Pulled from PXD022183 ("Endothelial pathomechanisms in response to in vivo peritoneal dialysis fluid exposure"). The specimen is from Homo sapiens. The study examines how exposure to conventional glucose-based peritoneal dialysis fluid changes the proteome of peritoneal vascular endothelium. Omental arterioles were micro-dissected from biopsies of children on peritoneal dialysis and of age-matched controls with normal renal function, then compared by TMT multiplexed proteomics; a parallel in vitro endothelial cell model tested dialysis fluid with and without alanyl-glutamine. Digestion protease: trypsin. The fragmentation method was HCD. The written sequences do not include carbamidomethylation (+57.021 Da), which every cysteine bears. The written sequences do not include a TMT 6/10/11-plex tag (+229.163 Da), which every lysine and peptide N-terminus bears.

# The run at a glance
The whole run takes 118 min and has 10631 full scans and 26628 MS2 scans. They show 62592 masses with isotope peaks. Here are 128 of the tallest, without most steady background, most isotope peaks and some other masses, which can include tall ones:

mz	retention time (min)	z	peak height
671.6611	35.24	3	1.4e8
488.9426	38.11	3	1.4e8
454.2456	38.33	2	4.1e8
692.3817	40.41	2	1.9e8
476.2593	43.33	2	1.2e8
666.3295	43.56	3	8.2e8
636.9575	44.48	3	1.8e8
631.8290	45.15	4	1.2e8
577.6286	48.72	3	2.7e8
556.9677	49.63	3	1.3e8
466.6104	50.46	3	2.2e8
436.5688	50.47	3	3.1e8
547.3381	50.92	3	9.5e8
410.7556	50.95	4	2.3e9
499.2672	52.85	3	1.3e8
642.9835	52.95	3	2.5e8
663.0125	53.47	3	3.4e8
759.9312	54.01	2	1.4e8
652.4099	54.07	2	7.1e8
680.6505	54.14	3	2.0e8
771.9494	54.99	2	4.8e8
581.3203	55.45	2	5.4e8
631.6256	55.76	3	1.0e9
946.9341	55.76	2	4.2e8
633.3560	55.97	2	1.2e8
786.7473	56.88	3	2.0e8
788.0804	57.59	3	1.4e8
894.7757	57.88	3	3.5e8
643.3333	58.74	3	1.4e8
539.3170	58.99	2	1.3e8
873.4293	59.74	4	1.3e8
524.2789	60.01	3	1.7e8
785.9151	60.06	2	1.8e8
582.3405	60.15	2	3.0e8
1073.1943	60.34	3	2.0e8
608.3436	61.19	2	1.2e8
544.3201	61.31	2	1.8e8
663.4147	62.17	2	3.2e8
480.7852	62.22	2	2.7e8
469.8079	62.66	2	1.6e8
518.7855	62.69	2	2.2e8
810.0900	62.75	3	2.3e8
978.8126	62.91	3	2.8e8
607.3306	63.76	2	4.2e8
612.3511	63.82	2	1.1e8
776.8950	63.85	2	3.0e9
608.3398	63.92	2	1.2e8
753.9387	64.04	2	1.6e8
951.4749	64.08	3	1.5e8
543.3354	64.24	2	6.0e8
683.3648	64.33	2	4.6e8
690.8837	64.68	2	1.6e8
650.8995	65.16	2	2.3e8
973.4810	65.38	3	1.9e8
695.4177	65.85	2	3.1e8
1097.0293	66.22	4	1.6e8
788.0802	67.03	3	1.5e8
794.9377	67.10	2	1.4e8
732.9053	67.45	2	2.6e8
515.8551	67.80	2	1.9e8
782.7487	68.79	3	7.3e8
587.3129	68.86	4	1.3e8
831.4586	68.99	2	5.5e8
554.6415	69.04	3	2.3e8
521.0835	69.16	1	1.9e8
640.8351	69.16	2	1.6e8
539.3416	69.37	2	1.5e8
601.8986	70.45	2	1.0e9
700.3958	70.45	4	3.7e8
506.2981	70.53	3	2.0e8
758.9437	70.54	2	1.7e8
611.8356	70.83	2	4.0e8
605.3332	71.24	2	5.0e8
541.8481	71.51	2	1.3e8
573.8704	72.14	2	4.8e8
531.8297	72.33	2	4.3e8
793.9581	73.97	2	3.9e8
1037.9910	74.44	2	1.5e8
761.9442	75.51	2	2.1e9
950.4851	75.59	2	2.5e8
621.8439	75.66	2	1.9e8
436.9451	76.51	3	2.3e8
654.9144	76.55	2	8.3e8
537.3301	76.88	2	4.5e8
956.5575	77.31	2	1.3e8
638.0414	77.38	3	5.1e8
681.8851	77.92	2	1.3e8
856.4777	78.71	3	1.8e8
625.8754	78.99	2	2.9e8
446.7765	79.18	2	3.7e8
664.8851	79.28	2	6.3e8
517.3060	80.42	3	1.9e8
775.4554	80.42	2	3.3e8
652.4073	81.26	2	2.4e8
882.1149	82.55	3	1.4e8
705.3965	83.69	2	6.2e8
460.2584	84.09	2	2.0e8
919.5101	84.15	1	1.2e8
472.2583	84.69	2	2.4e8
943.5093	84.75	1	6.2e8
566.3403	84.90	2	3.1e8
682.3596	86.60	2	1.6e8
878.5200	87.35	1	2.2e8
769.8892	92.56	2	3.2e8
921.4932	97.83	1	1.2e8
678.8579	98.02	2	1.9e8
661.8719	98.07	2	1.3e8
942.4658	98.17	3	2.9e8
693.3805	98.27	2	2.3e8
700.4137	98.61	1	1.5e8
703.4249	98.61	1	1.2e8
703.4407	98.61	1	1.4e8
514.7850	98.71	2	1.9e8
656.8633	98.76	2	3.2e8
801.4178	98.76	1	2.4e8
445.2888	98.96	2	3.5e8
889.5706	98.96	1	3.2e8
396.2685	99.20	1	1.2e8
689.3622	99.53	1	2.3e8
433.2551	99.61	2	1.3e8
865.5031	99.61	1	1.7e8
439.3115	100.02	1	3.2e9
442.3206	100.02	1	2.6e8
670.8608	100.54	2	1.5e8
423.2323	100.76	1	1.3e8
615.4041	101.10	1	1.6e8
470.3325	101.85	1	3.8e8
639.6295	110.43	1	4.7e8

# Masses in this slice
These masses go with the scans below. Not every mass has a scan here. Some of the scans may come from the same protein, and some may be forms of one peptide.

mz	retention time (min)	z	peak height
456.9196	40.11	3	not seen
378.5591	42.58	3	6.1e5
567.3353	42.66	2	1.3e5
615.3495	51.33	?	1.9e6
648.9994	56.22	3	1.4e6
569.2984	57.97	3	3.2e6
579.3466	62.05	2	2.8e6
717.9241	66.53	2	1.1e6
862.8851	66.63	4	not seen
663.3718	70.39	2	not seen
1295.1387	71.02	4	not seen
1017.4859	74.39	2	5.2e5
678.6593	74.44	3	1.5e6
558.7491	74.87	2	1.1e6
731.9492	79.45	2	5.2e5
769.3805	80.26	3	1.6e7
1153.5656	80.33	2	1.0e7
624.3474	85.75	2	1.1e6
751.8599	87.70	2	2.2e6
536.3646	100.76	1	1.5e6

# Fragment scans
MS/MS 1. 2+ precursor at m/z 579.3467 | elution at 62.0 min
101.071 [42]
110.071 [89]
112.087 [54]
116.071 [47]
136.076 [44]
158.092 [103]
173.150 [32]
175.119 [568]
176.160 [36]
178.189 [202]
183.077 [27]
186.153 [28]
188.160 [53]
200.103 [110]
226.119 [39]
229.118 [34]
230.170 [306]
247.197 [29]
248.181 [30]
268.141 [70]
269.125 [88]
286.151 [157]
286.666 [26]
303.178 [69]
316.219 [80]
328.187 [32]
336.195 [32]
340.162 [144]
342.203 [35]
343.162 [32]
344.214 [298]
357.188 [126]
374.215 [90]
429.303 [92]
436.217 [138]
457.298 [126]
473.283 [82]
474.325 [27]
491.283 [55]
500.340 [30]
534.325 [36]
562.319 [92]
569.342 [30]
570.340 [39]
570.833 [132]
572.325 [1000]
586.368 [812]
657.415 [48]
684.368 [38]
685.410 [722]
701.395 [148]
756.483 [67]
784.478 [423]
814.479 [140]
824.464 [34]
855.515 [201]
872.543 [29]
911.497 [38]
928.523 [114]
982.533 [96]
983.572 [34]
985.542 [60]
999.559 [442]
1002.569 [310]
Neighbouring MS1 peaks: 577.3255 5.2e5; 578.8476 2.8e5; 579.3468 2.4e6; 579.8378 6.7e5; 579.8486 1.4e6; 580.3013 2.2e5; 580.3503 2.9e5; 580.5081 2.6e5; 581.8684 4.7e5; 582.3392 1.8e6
Fragment matches: y1 +R at 175.119; y2 +Q at 303.178; y3 +A at 374.215; y4 +V at 473.283; y5 +L at 586.368; y6 +D at 701.395; y7 +I at 814.479; b1 +N at 344.214; b2 +I at 457.298; b3 +D at 572.325; b4 +L at 685.410; b5 +V at 784.478; b6 +A at 855.515; b7 +Q at 983.572; y1-NH3 at 158.092; y2-NH3 at 286.151; y3-NH3 at 357.188; y5-NH3 at 569.342; y6-NH3 at 684.368; a1 at 316.219; a2 at 429.303; a4 at 657.415; a5 at 756.483; precursor-H2O²⁺ at 570.340; precursor-NH3²⁺ at 570.833; internal AQ at 200.103; internal ID at 229.118; internal DLV at 328.187; internal IDL at 342.203; immonium Q at 101.071; immonium R-NH3 at 112.087; intact tag at 230.170
Leading candidate: NIDLVAQR (99%)
From: Vesicle-associated membrane protein 7 (VAMP7, P51809)

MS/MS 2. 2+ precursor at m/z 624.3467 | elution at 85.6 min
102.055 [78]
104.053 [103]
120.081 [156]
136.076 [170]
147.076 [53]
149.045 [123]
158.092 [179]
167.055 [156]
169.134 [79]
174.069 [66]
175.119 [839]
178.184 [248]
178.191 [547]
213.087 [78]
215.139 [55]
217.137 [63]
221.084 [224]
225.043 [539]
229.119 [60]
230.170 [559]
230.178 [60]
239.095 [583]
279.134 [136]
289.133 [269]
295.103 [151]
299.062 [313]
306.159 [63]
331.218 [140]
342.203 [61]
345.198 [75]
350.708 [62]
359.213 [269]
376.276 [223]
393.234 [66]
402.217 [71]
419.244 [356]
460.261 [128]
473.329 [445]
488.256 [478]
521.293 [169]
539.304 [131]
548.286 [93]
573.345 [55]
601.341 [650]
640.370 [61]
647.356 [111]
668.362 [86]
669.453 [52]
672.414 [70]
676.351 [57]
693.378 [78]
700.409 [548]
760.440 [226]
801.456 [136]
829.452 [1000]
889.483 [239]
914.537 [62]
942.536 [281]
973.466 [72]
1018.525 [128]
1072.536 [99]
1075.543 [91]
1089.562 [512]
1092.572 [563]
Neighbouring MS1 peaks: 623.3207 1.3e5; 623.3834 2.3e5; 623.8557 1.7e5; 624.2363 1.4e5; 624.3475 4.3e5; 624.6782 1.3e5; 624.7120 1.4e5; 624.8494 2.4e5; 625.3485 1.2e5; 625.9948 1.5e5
Fragment matches: y1 +R at 175.119; y2 +M at 306.159; y3 +L at 419.244; y4 +E at 548.286; y5 +V at 647.356; y6 +I at 760.440; y7 +E at 889.483; b1 +E at 359.213; b2 +E at 488.256; b3 +I at 601.341; b4 +V at 700.409; b5 +E at 829.452; b6 +L at 942.536; y1-NH3 at 158.092; y2-NH3 at 289.133; y3-NH3 at 402.217; a1 at 331.218; a2 at 460.261; a3 at 573.345; a4 at 672.414; a5 at 801.456; a6 at 914.537; internal VE at 229.119; internal EIV at 342.203; immonium E at 102.055; immonium M at 104.053; intact tag at 230.170
Leading candidate: EEIVELMR (99%)
From: Caspase-3 (CASP3, P42574)

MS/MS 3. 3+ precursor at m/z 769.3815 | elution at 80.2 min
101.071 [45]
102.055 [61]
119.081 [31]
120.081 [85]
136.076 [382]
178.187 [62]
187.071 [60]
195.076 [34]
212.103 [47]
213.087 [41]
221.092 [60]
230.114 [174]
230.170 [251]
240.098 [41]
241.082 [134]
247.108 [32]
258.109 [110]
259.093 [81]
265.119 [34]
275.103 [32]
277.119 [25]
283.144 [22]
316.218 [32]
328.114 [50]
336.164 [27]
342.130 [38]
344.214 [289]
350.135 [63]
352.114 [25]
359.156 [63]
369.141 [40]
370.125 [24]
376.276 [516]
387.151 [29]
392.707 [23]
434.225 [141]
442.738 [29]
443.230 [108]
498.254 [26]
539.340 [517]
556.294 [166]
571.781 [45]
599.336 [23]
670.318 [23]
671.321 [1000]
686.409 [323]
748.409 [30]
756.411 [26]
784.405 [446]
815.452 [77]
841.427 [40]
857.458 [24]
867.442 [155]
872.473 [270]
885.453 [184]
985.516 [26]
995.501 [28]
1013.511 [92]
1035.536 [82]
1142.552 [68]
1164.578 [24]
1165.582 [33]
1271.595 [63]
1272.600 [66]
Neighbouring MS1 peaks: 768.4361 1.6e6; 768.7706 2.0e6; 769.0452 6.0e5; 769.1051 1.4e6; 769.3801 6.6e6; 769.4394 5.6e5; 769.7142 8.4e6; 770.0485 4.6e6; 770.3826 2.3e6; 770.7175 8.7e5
Fragment matches: y1 +K at 376.276; y2 +Y at 539.340; y3 +F at 686.409; y4 +E at 815.452; y5 +G at 872.473; y6 +Y at 1035.536; y7 +E at 1164.578; b1 +N at 344.214; b3 +PD at 556.294; b4 +D at 671.321; b5 +I at 784.405; b6 +T at 885.453; b7 +Q at 1013.511; b8 +E at 1142.552; b9 +E at 1271.595; b6-H2O at 867.442; b7-H2O at 995.501; a1 at 316.218; a5 at 756.411; a6 at 857.458; a7 at 985.516; internal GE at 187.071; internal TQ-H2O at 212.103; internal PD at 213.087; internal YG at 221.092; internal TQ at 230.114; internal QE-H2O at 240.098; internal EE-H2O at 241.082; internal QE at 258.109; internal EE at 259.093; internal EF at 277.119; internal PDD at 328.114; internal EYG at 350.135; internal TQE at 359.156; internal QEE-H2O at 369.141; internal QEE at 387.151; immonium Q at 101.071; immonium E at 102.055; immonium F at 120.081; immonium Y at 136.076; intact tag at 230.170; y7 M+1 at 1165.582; b9 M+1 at 1272.600
Leading candidate: NPDDITQEEYGEFYK (99%)
From: Heat shock protein HSP 90-beta (HSP90AB1, P08238)

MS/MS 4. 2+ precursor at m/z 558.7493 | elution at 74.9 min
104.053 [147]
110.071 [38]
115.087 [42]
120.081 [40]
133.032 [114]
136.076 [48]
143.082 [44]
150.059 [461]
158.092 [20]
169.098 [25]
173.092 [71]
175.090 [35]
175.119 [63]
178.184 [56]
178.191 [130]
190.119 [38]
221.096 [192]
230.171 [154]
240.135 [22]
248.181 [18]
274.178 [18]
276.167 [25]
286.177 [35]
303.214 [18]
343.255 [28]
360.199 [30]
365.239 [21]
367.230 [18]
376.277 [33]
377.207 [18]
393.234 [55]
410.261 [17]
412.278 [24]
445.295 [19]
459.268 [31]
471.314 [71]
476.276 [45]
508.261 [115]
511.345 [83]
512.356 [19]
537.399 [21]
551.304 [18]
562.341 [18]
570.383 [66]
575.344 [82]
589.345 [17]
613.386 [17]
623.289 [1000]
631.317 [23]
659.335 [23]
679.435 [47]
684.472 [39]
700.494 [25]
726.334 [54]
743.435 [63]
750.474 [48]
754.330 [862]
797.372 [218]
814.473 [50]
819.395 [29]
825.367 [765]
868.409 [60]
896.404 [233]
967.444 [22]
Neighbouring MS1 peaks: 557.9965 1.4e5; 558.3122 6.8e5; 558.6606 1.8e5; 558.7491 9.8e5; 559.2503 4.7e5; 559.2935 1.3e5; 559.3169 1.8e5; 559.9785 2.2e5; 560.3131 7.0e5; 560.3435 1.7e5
Fragment matches: y1 +M at 150.059; y2 +A at 221.096; b1 +Y at 393.234; b2 +D at 508.261; b3 +D at 623.289; b4 +M at 754.330; b5 +A at 825.367; b6 +A at 896.404; b7 +A at 967.444; a1 at 365.239; a4 at 726.334; a5 at 797.372; a6 at 868.409; internal AA-CO at 115.087; internal AA at 143.082; immonium M at 104.053; immonium Y at 136.076; intact tag at 230.171
Leading candidate: YDDMAAAM (99%)
From: 14-3-3 protein beta/alpha (YWHAB, P31946) (or a close relative)

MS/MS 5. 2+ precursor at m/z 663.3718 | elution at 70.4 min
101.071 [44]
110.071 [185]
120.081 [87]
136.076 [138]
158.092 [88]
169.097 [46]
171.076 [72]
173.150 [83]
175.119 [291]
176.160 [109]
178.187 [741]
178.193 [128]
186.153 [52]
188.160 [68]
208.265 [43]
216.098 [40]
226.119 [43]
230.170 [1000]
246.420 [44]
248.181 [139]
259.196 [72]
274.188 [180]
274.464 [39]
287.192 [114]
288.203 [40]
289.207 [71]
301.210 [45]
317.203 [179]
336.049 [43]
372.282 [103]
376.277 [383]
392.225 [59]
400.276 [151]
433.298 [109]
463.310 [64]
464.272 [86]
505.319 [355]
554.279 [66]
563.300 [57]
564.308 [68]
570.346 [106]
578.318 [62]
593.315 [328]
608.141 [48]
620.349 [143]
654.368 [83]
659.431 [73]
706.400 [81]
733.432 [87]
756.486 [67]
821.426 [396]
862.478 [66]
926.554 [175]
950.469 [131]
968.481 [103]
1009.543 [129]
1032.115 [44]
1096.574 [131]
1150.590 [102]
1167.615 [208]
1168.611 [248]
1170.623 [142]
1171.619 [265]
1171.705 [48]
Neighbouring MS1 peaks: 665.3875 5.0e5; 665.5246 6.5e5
Fragment matches: y1 +K at 376.277; y2 +E at 505.319; y3 +D at 620.349; y4 +L at 733.432; y5 +E at 862.478; y6 +F at 1009.543; b1 +S at 317.203; b2 +F at 464.272; b3 +E at 593.315; b4 +L at 706.400; b5 +D at 821.426; b6 +E at 950.469; a1 at 289.207; precursor-H2O²⁺ at 654.368; immonium F at 120.081; intact tag at 230.170
Leading candidate: SFELDEK (99%)
From: Atlastin-3 (ATL3, Q6DD88)

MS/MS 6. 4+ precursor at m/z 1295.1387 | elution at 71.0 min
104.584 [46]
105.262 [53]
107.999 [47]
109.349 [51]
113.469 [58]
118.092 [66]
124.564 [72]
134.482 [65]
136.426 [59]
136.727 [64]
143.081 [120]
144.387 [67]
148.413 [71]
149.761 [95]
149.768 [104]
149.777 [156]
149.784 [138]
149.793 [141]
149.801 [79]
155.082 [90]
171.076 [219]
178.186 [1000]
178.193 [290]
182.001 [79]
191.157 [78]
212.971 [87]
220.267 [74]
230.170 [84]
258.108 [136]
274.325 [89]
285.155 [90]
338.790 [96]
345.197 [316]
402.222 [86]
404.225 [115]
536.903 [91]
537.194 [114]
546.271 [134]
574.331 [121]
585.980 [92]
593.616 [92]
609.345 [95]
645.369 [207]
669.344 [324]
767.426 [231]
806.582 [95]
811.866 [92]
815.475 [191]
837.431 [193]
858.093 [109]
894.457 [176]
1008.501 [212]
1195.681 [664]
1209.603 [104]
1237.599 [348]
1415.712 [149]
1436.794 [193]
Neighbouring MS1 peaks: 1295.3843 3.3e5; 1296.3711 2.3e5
Fragment matches: -
Leading candidate: none found

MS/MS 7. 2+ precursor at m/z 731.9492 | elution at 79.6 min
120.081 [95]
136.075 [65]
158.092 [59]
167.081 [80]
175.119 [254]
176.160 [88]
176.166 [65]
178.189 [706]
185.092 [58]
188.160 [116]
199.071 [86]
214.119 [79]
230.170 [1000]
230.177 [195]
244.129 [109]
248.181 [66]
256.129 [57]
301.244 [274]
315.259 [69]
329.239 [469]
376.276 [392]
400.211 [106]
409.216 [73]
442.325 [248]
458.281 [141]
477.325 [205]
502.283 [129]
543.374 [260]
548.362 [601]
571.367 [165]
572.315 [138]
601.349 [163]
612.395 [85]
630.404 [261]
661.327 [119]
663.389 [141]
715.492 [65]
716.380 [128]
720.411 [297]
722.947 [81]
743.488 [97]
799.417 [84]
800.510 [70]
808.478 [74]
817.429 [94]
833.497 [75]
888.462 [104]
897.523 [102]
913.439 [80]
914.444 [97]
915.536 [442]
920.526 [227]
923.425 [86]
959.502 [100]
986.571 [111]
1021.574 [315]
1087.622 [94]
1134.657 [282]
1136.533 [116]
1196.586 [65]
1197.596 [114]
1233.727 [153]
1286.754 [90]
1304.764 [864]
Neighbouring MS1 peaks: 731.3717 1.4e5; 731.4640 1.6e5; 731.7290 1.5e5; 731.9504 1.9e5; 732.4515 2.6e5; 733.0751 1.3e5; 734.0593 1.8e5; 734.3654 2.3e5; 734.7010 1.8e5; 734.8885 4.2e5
Fragment matches: y1 +K at 376.276; y2 +T at 477.325; y3 +A at 548.362; y4 +D at 663.389; y5 +G at 720.411; y6 +L at 833.497; y7 +S at 920.526; y8 +T at 1021.574; y9 +L at 1134.657; b1 +V at 329.239; b2 +L at 442.325; b3 +T at 543.374; b4 +S at 630.404; b5 +L at 743.488; b6 +G at 800.510; b7 +D at 915.536; b8 +A at 986.571; b9 +T at 1087.622; y8-H2O²⁺ at 502.283; b4-H2O at 612.395; b7-H2O at 897.523; a1 at 301.244; a5 at 715.492; precursor-H2O²⁺ at 722.947; intact tag at 230.170
Leading candidate: VLTSLGDATK (99%)
From: Hemoglobin subunit gamma-1 (HBG1, P69891) (or a close relative)

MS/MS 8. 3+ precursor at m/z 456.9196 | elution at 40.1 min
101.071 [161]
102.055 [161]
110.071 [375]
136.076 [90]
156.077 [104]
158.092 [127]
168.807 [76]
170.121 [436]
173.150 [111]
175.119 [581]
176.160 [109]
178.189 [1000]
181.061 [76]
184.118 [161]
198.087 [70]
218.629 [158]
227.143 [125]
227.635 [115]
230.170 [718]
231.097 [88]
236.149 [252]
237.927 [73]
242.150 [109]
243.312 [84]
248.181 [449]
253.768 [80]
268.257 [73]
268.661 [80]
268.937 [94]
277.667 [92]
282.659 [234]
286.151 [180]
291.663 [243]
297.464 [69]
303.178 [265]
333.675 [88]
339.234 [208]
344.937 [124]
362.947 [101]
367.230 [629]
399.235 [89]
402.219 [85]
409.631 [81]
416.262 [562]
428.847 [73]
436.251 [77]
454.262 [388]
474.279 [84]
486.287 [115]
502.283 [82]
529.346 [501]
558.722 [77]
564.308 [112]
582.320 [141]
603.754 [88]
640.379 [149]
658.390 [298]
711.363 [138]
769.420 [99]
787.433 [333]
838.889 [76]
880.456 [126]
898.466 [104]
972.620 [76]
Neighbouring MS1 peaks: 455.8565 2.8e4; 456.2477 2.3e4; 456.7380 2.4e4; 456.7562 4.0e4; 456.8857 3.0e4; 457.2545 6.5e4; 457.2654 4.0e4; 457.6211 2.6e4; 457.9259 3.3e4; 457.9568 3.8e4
Fragment matches: y1 +R at 175.119; y2 +Q at 303.178; y3 +L at 416.262; y4 +L at 529.346; y5 +E at 658.390; y6 +E at 787.433; b1 +H at 367.230; b1²⁺ at 184.118; b2 +S at 454.262; b2²⁺ at 227.635; b3 +Q at 582.320; b3²⁺ at 291.663; b4 +E at 711.363; y1-NH3 at 158.092; y2-NH3 at 286.151; y3-NH3 at 399.235; y5-H2O at 640.379; y6-H2O at 769.420; y7-NH3 at 898.466; b2-H2O at 436.251; b2-H2O²⁺ at 218.629; b3-H2O at 564.308; b3-H2O²⁺ at 282.659; a1 at 339.234; internal LQ at 242.150; immonium Q at 101.071; immonium E at 102.055; immonium H at 110.071; intact tag at 230.170
Leading candidate: HSQEELLQR (99%)
From: Enhancer of mRNA-decapping protein 4 (EDC4, Q6P2E9)

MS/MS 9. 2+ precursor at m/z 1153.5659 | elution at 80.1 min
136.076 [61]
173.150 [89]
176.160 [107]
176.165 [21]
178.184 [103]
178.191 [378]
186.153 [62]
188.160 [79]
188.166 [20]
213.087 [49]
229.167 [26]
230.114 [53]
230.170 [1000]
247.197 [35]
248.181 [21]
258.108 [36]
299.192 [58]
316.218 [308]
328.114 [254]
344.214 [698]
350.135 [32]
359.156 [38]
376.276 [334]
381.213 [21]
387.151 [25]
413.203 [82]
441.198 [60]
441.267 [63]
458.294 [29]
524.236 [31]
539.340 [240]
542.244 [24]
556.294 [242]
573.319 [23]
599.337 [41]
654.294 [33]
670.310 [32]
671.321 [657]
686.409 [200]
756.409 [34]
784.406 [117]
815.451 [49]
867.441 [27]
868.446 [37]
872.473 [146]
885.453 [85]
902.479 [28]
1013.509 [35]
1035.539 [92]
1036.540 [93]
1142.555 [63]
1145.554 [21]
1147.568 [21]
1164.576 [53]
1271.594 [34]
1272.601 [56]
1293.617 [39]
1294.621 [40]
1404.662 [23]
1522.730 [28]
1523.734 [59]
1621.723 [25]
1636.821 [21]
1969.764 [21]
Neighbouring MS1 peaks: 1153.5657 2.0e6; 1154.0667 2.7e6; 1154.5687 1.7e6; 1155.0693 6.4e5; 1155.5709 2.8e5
The same neutral mass as scan 3, at another charge and at about the same time. The peaks in common include that scan's b9, y1, y2, y3, y4, y5, y6 and y7.
Fragment matches: y1 +K at 376.276; y2 +Y at 539.340; y3 +F at 686.409; y4 +E at 815.451; y5 +G at 872.473; y6 +Y at 1035.539; y7 +E at 1164.576; y8 +E at 1293.617; y10 +TQ at 1522.730; b1 +N at 344.214; b2 +P at 441.267; b3 +D at 556.294; b4 +D at 671.321; b5 +I at 784.406; b6 +T at 885.453; b7 +Q at 1013.509; b8 +E at 1142.555; b9 +E at 1271.594; y9-NH3 at 1404.662; b4-NH3 at 654.294; b6-H2O at 867.441; a1 at 316.218; a5 at 756.409; internal PD at 213.087; internal TQ at 230.114; internal QE at 258.108; internal PDD at 328.114; internal EYG at 350.135; internal TQE at 359.156; internal QEE at 387.151; internal PDDI at 441.198; internal PDDIT at 542.244; internal PDDITQ at 670.310; immonium Y at 136.076; intact tag at 230.170; y6 M+1 at 1036.540; y8 M+1 at 1294.621
Leading candidate: NPDDITQEEYGEFYK (99%)
From: Heat shock protein HSP 90-beta (HSP90AB1, P08238)

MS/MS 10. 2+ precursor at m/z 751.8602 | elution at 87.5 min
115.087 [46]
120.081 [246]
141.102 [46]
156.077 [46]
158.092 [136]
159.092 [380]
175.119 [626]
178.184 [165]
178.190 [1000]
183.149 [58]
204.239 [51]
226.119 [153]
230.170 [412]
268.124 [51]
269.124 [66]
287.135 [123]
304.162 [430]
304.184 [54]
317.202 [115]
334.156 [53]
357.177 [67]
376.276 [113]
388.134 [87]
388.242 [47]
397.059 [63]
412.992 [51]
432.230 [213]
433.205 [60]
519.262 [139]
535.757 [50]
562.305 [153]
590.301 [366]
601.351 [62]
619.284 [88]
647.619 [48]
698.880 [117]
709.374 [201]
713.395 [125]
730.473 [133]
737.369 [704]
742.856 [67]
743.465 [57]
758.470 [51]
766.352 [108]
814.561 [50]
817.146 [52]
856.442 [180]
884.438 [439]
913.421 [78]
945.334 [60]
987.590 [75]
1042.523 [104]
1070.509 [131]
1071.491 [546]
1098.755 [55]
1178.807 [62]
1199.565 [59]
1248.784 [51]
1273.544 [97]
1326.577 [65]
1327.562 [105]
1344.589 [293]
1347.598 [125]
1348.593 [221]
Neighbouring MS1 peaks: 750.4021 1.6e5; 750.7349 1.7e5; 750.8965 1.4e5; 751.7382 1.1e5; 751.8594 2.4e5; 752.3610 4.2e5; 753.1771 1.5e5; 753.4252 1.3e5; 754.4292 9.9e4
Fragment matches: y1 +R at 175.119; y2 +E at 304.162; y3 +E at 433.205; y4 +W at 619.284; y5 +F at 766.352; y6 +F at 913.421; y8 +SA at 1071.491; b1 +S at 317.202; b2 +D at 432.230; b3 +S at 519.262; b4 +A at 590.301; b5 +F at 737.369; b6 +F at 884.438; b7 +W at 1070.509; b8 +E at 1199.565; y1-NH3 at 158.092; y2-NH3 at 287.135; a4 at 562.305; a5 at 709.374; a6 at 856.442; a7 at 1042.523; precursor-H2O²⁺ at 742.856; internal FW at 334.156; immonium F at 120.081; immonium W at 159.092; intact tag at 230.170
Leading candidate: SDSAFFWEER (99%)
From: Rho-associated protein kinase 2 (ROCK2, O75116) (or a close relative)

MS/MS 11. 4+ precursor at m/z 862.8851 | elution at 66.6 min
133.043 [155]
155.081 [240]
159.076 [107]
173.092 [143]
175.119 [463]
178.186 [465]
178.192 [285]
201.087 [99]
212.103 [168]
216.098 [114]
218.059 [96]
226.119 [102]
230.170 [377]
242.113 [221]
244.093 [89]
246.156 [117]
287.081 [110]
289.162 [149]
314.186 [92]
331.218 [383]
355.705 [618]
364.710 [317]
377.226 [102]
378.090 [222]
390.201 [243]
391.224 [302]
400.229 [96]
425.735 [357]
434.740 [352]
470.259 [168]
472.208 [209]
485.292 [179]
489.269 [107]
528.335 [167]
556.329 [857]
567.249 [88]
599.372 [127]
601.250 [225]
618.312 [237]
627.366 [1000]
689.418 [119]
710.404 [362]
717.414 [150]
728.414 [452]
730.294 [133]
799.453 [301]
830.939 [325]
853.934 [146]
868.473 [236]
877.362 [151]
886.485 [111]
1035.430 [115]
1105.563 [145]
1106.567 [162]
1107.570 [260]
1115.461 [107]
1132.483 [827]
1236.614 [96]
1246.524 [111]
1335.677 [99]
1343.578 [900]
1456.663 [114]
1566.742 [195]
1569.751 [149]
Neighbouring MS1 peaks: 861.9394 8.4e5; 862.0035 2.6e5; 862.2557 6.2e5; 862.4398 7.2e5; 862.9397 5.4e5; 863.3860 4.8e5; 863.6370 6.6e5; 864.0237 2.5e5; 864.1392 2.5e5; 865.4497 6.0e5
Fragment matches: y1 +R at 175.119; y3 +CH at 472.208; y4 +E at 601.250; y4³⁺ at 201.087; y5 +E at 730.294; y6 +F at 877.362; y8 +GT at 1035.430; y9 +P at 1132.483; y10 +N at 1246.524; y11 +P at 1343.578; y12 +L at 1456.663; b1 +T at 331.218; b3 +PG at 485.292; b4 +A at 556.329; b5 +A at 627.366; b6 +T at 728.414; b7 +A at 799.453; b8 +S at 886.485; y9-NH3 at 1115.461; b6-H2O at 710.404; b8-H2O at 868.473; a4 at 528.335; a5 at 599.372; internal PG at 155.081; internal AS at 159.076; internal AT at 173.092; internal PN at 212.103; internal ASG at 216.098; internal CG at 218.059; internal PGA at 226.119; internal DGA at 244.093; internal CGC at 378.090; immonium C(cam) at 133.043; intact tag at 230.170
Leading candidate: TPGAATASASGAAEDGACGCLPNPGTFEECHR (99%)
From: Mitochondrial import receptor subunit TOM40 homolog (TOMM40, O96008)

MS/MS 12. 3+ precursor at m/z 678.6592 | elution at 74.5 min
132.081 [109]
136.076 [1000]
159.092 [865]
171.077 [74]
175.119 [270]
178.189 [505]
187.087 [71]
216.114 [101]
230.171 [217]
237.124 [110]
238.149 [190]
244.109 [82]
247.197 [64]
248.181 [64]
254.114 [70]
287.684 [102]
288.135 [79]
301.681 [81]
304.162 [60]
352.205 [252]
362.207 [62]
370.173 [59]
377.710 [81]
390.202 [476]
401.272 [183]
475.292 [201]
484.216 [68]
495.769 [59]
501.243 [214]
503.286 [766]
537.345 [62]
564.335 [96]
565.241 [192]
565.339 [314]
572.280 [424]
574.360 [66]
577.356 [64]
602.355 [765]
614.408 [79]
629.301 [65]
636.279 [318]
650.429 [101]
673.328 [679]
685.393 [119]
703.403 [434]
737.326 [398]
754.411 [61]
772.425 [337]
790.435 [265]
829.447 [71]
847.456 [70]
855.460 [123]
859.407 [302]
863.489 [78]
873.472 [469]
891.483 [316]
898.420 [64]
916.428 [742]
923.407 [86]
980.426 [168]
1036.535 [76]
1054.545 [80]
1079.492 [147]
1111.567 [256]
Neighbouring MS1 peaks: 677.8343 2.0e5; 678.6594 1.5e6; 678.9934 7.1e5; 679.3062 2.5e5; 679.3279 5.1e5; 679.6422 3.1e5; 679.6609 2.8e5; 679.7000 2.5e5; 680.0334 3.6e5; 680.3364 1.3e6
Fragment matches: y1 +R at 175.119; y2 +E at 304.162; y4 +NM[Oxidation] at 565.241; y5 +A at 636.279; y6 +T at 737.326; y7 +W at 923.407; y8 +G at 980.426; b1 +C at 390.202; b2 +I at 503.286; b3 +V at 602.355; b4 +T at 703.403; b5 +S at 790.435; b6 +T at 891.483; b7 +Y at 1054.545; b8 +G at 1111.567; y4-CH4SO at 501.243; y5-CH4SO at 572.280; y6-CH4SO at 673.328; y7-CH4SO at 859.407; y8-CH4SO at 916.428; y9-CH4SO at 1079.492; b4-H2O at 685.393; b5-H2O at 772.425; b6-H2O at 873.472; b7-H2O at 1036.535; a1 at 362.207; a2 at 475.292; a3 at 574.360; a6 at 863.489; internal GW-CO at 216.114; internal GW at 244.109; internal WT at 288.135; immonium Y at 136.076; immonium W at 159.092; intact tag at 230.171
Leading candidate: CIVTSTYGWTANM[Oxidation]ER (99%)
From: Heat shock protein HSP 90-beta (HSP90AB1, P08238) (or a close relative)

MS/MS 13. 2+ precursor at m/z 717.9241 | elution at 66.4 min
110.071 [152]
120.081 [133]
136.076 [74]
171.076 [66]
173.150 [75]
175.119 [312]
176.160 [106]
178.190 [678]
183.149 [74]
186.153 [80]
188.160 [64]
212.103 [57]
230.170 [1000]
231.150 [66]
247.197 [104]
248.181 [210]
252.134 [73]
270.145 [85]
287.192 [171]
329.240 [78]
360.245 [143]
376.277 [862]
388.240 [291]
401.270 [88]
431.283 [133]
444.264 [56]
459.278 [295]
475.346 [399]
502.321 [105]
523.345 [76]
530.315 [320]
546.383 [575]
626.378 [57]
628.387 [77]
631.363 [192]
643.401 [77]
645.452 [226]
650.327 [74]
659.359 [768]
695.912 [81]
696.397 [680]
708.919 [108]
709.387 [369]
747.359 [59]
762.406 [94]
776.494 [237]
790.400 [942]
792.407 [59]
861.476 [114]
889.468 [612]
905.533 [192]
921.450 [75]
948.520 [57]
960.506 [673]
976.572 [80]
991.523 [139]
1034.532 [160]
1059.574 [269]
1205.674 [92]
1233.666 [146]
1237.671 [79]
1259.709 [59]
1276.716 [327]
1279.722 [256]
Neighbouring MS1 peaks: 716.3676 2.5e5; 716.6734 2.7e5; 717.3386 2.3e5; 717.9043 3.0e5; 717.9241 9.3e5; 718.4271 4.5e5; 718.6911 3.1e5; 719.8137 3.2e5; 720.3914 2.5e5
Fragment matches: y1 +K at 376.277; y2 +V at 475.346; y3 +A at 546.383; y4 +V at 645.452; y5 +M at 776.494; y6 +E at 905.533; y7 +A at 976.572; b1 +G at 287.192; b2 +T at 388.240; b3 +A at 459.278; b4 +A at 530.315; b5 +E at 659.359; b6 +M at 790.400; b7 +V at 889.468; b8 +A at 960.506; b9 +V at 1059.574; y6-H2O²⁺ at 444.264; a2 at 360.245; a3 at 431.283; a4 at 502.321; a5 at 631.363; a6 at 762.406; a7 at 861.476; precursor-H2O²⁺ at 708.919; intact tag at 230.170
Leading candidate: GTAAEMVAVK (99%)
From: Sec1 family domain-containing protein 1 (SCFD1, Q8WVM8)

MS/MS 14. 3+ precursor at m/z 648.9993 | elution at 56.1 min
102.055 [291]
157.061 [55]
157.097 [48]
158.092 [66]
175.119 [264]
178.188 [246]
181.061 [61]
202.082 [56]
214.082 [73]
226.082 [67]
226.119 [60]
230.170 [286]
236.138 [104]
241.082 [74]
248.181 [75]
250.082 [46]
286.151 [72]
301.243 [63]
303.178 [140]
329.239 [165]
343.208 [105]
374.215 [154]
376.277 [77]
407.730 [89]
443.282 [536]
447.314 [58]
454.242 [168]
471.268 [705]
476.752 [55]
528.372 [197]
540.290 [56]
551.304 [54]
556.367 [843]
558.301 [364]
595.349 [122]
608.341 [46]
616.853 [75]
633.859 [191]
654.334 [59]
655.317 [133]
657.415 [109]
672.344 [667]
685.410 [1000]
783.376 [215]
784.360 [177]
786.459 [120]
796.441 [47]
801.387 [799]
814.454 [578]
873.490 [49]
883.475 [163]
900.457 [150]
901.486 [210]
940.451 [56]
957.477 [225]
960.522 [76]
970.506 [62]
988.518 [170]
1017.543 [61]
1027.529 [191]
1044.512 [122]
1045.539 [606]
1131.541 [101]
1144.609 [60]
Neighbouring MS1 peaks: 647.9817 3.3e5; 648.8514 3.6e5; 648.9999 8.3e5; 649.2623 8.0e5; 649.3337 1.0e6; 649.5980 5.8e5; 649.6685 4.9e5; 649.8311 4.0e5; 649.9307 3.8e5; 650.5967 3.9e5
Fragment matches: y1 +R at 175.119; y3 +GA at 303.178; y4 +A at 374.215; y5 +P at 471.268; y5²⁺ at 236.138; y6 +S at 558.301; y7 +N at 672.344; y8 +E at 801.387; y9 +V at 900.457; y10 +G at 957.477; y11 +S at 1044.512; y12 +S at 1131.541; b1 +V at 329.239; b2 +N at 443.282; b3 +L at 556.367; b4 +E at 685.410; b5 +E at 814.454; b6 +S at 901.486; b7 +S at 988.518; b8 +G at 1045.539; b9 +V at 1144.609; y1-NH3 at 158.092; y3-NH3 at 286.151; y5-NH3 at 454.242; y6-H2O at 540.290; y7-H2O at 654.334; y7-NH3 at 655.317; y8-H2O at 783.376; y8-NH3 at 784.360; y10-NH3 at 940.451; b5-H2O at 796.441; b6-H2O at 883.475; b7-H2O at 970.506; b8-H2O at 1027.529; a1 at 301.243; a3 at 528.372; a4 at 657.415; a5 at 786.459; a6 at 873.490; a7 at 960.522; a8 at 1017.543; internal GV at 157.097; internal NS at 202.082; internal PAG at 226.119; immonium E at 102.055; intact tag at 230.170
Leading candidate: VNLEESSGVENSPAGAR (99%)
From: Sec1 family domain-containing protein 1 (SCFD1, Q8WVM8)

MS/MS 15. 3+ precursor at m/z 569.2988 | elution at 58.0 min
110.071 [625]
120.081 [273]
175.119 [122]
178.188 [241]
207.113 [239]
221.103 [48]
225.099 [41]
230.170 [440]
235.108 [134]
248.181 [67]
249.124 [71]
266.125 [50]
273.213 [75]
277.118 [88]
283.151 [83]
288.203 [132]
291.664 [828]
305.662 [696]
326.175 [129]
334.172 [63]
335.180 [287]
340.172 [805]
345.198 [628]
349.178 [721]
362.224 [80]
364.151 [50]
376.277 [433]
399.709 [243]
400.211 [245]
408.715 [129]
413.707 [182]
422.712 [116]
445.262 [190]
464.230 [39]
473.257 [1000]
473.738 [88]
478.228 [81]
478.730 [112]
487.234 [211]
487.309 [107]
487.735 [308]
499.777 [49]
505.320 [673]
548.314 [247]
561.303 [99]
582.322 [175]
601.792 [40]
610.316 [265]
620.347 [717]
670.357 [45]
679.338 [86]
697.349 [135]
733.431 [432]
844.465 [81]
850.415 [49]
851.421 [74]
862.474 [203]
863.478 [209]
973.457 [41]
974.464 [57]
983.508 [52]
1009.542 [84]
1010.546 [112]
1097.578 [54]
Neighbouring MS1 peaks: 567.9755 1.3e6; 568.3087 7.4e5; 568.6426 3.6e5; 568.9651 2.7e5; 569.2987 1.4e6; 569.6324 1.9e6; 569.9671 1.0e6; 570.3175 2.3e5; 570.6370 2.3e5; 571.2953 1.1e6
Compared with scan 5, this peptide measures about 380.15 Da heavier. Recurring here: scan 5's y1, y2, y3, y4, y5 and y6. Moved by the same mass: scan 5's b1 to 697.349 (b4 here), b3 to 973.457 (b6 here).
Fragment matches: y1 +K at 376.277; y2 +E at 505.320; y3 +D at 620.347; y4 +L at 733.431; y5 +E at 862.474; y6 +F at 1009.542; b1 +D at 345.198; b2 +Q at 473.257; b3 +H at 610.316; b3²⁺ at 305.662; b4 +S at 697.349; b4²⁺ at 349.178; b5²⁺ +F at 422.712; b6 +E at 973.457; b6²⁺ at 487.234; y2-H2O at 487.309; y5-H2O at 844.465; b4-H2O at 679.338; b4-H2O²⁺ at 340.172; b5-H2O²⁺ at 413.707; b6-H2O²⁺ at 478.228; a2 at 445.262; a3 at 582.322; internal SF-CO at 207.113; internal HS at 225.099; internal SF at 235.108; internal FE-CO at 249.124; internal QH at 266.125; internal FE at 277.118; internal SFE at 364.151; immonium H at 110.071; immonium F at 120.081; intact tag at 230.170; y5 M+1 at 863.478
Leading candidate: DQHSFELDEK (99%)
From: Atlastin-3 (ATL3, Q6DD88)

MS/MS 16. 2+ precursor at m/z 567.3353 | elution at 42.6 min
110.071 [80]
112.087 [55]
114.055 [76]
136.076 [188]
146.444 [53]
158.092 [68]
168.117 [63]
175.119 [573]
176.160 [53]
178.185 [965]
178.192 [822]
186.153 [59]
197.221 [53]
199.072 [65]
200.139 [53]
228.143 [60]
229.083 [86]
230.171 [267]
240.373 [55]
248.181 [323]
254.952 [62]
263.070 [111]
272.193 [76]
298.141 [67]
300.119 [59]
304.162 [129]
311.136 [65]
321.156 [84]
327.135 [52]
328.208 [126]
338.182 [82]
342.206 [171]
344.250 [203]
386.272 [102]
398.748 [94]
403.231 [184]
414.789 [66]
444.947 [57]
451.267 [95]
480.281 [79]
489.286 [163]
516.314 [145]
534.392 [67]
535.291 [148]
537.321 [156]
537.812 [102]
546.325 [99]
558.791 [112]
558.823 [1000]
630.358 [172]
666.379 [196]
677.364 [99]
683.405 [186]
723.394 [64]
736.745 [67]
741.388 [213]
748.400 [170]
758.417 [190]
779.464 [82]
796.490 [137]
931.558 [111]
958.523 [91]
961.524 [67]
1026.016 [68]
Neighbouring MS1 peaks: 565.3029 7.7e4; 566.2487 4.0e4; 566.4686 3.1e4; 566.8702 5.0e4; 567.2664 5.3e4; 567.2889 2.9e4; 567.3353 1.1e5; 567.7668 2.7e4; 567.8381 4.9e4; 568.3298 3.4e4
Fragment matches: y1 +R at 175.119; y2 +Y at 338.182; y3 +L at 451.267; y5 +PE at 677.364; y6 +A at 748.400; b1 +R at 386.272; b4 +APE at 683.405; b4²⁺ at 342.206; b5 +L at 796.490; b5²⁺ at 398.748; b6²⁺ +Y at 480.281; y1-NH3 at 158.092; y2-NH3 at 321.156; b4-NH3 at 666.379; b5-NH3 at 779.464; precursor-NH3²⁺ at 558.823; internal APE at 298.141; immonium R-NH3 at 112.087; immonium Y at 136.076; intact tag at 230.171
Leading candidate: RAPELYR (95%)
From: Guanine nucleotide-exchange factor SEC12 (PREB, Q9HCU5)

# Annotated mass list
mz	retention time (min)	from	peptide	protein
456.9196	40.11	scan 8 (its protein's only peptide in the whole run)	HSQEELLQR	EDC4 (rests on one peptide)
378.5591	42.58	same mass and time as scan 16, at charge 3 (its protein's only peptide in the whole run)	RAPELYR	PREB (rests on one peptide)
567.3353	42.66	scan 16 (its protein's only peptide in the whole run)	RAPELYR	PREB (rests on one peptide)
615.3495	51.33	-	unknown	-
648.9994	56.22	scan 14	VNLEESSGVENSPAGAR	SCFD1
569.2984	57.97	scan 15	DQHSFELDEK	ATL3
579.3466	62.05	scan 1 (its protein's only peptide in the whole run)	NIDLVAQR	VAMP7 (rests on one peptide)
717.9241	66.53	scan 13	GTAAEMVAVK	SCFD1
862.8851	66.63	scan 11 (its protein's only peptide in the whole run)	TPGAATASASGAAEDGACGCLPNPGTFEECHR	TOMM40 (rests on one peptide)
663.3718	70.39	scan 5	SFELDEK	ATL3
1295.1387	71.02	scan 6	unknown	-
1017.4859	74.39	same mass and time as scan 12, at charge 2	CIVTSTYGWTANM[Oxidation]ER	HSP90AB1 (or a close relative)
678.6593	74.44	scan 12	CIVTSTYGWTANM[Oxidation]ER	HSP90AB1 (or a close relative)
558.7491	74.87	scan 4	YDDMAAAM	YWHAB (or a close relative)
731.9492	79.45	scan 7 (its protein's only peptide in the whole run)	VLTSLGDATK	HBG1 (or a close relative) (rests on one peptide)
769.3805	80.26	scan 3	NPDDITQEEYGEFYK	HSP90AB1
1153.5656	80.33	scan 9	NPDDITQEEYGEFYK	HSP90AB1
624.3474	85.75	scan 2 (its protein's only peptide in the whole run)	EEIVELMR	CASP3 (rests on one peptide)
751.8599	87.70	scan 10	SDSAFFWEER	ROCK2 (or a close relative)
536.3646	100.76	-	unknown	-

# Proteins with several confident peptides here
- Scans 3, 9 and 12: 2 peptides of Heat shock protein HSP 90-beta (HSP90AB1, P08238). These scans cover residues 292-306 and 590-604 of its 724 residues. 1 of the peptides could also come from a close relative.
- Scans 5 and 15: 2 peptides of Atlastin-3 (ATL3, Q6DD88). These scans cover residues 35-44 of its 541 residues.
- Scans 13 and 14: 2 peptides of Sec1 family domain-containing protein 1 (SCFD1, Q8WVM8). These scans cover residues 215-224 and 292-308 of its 642 residues.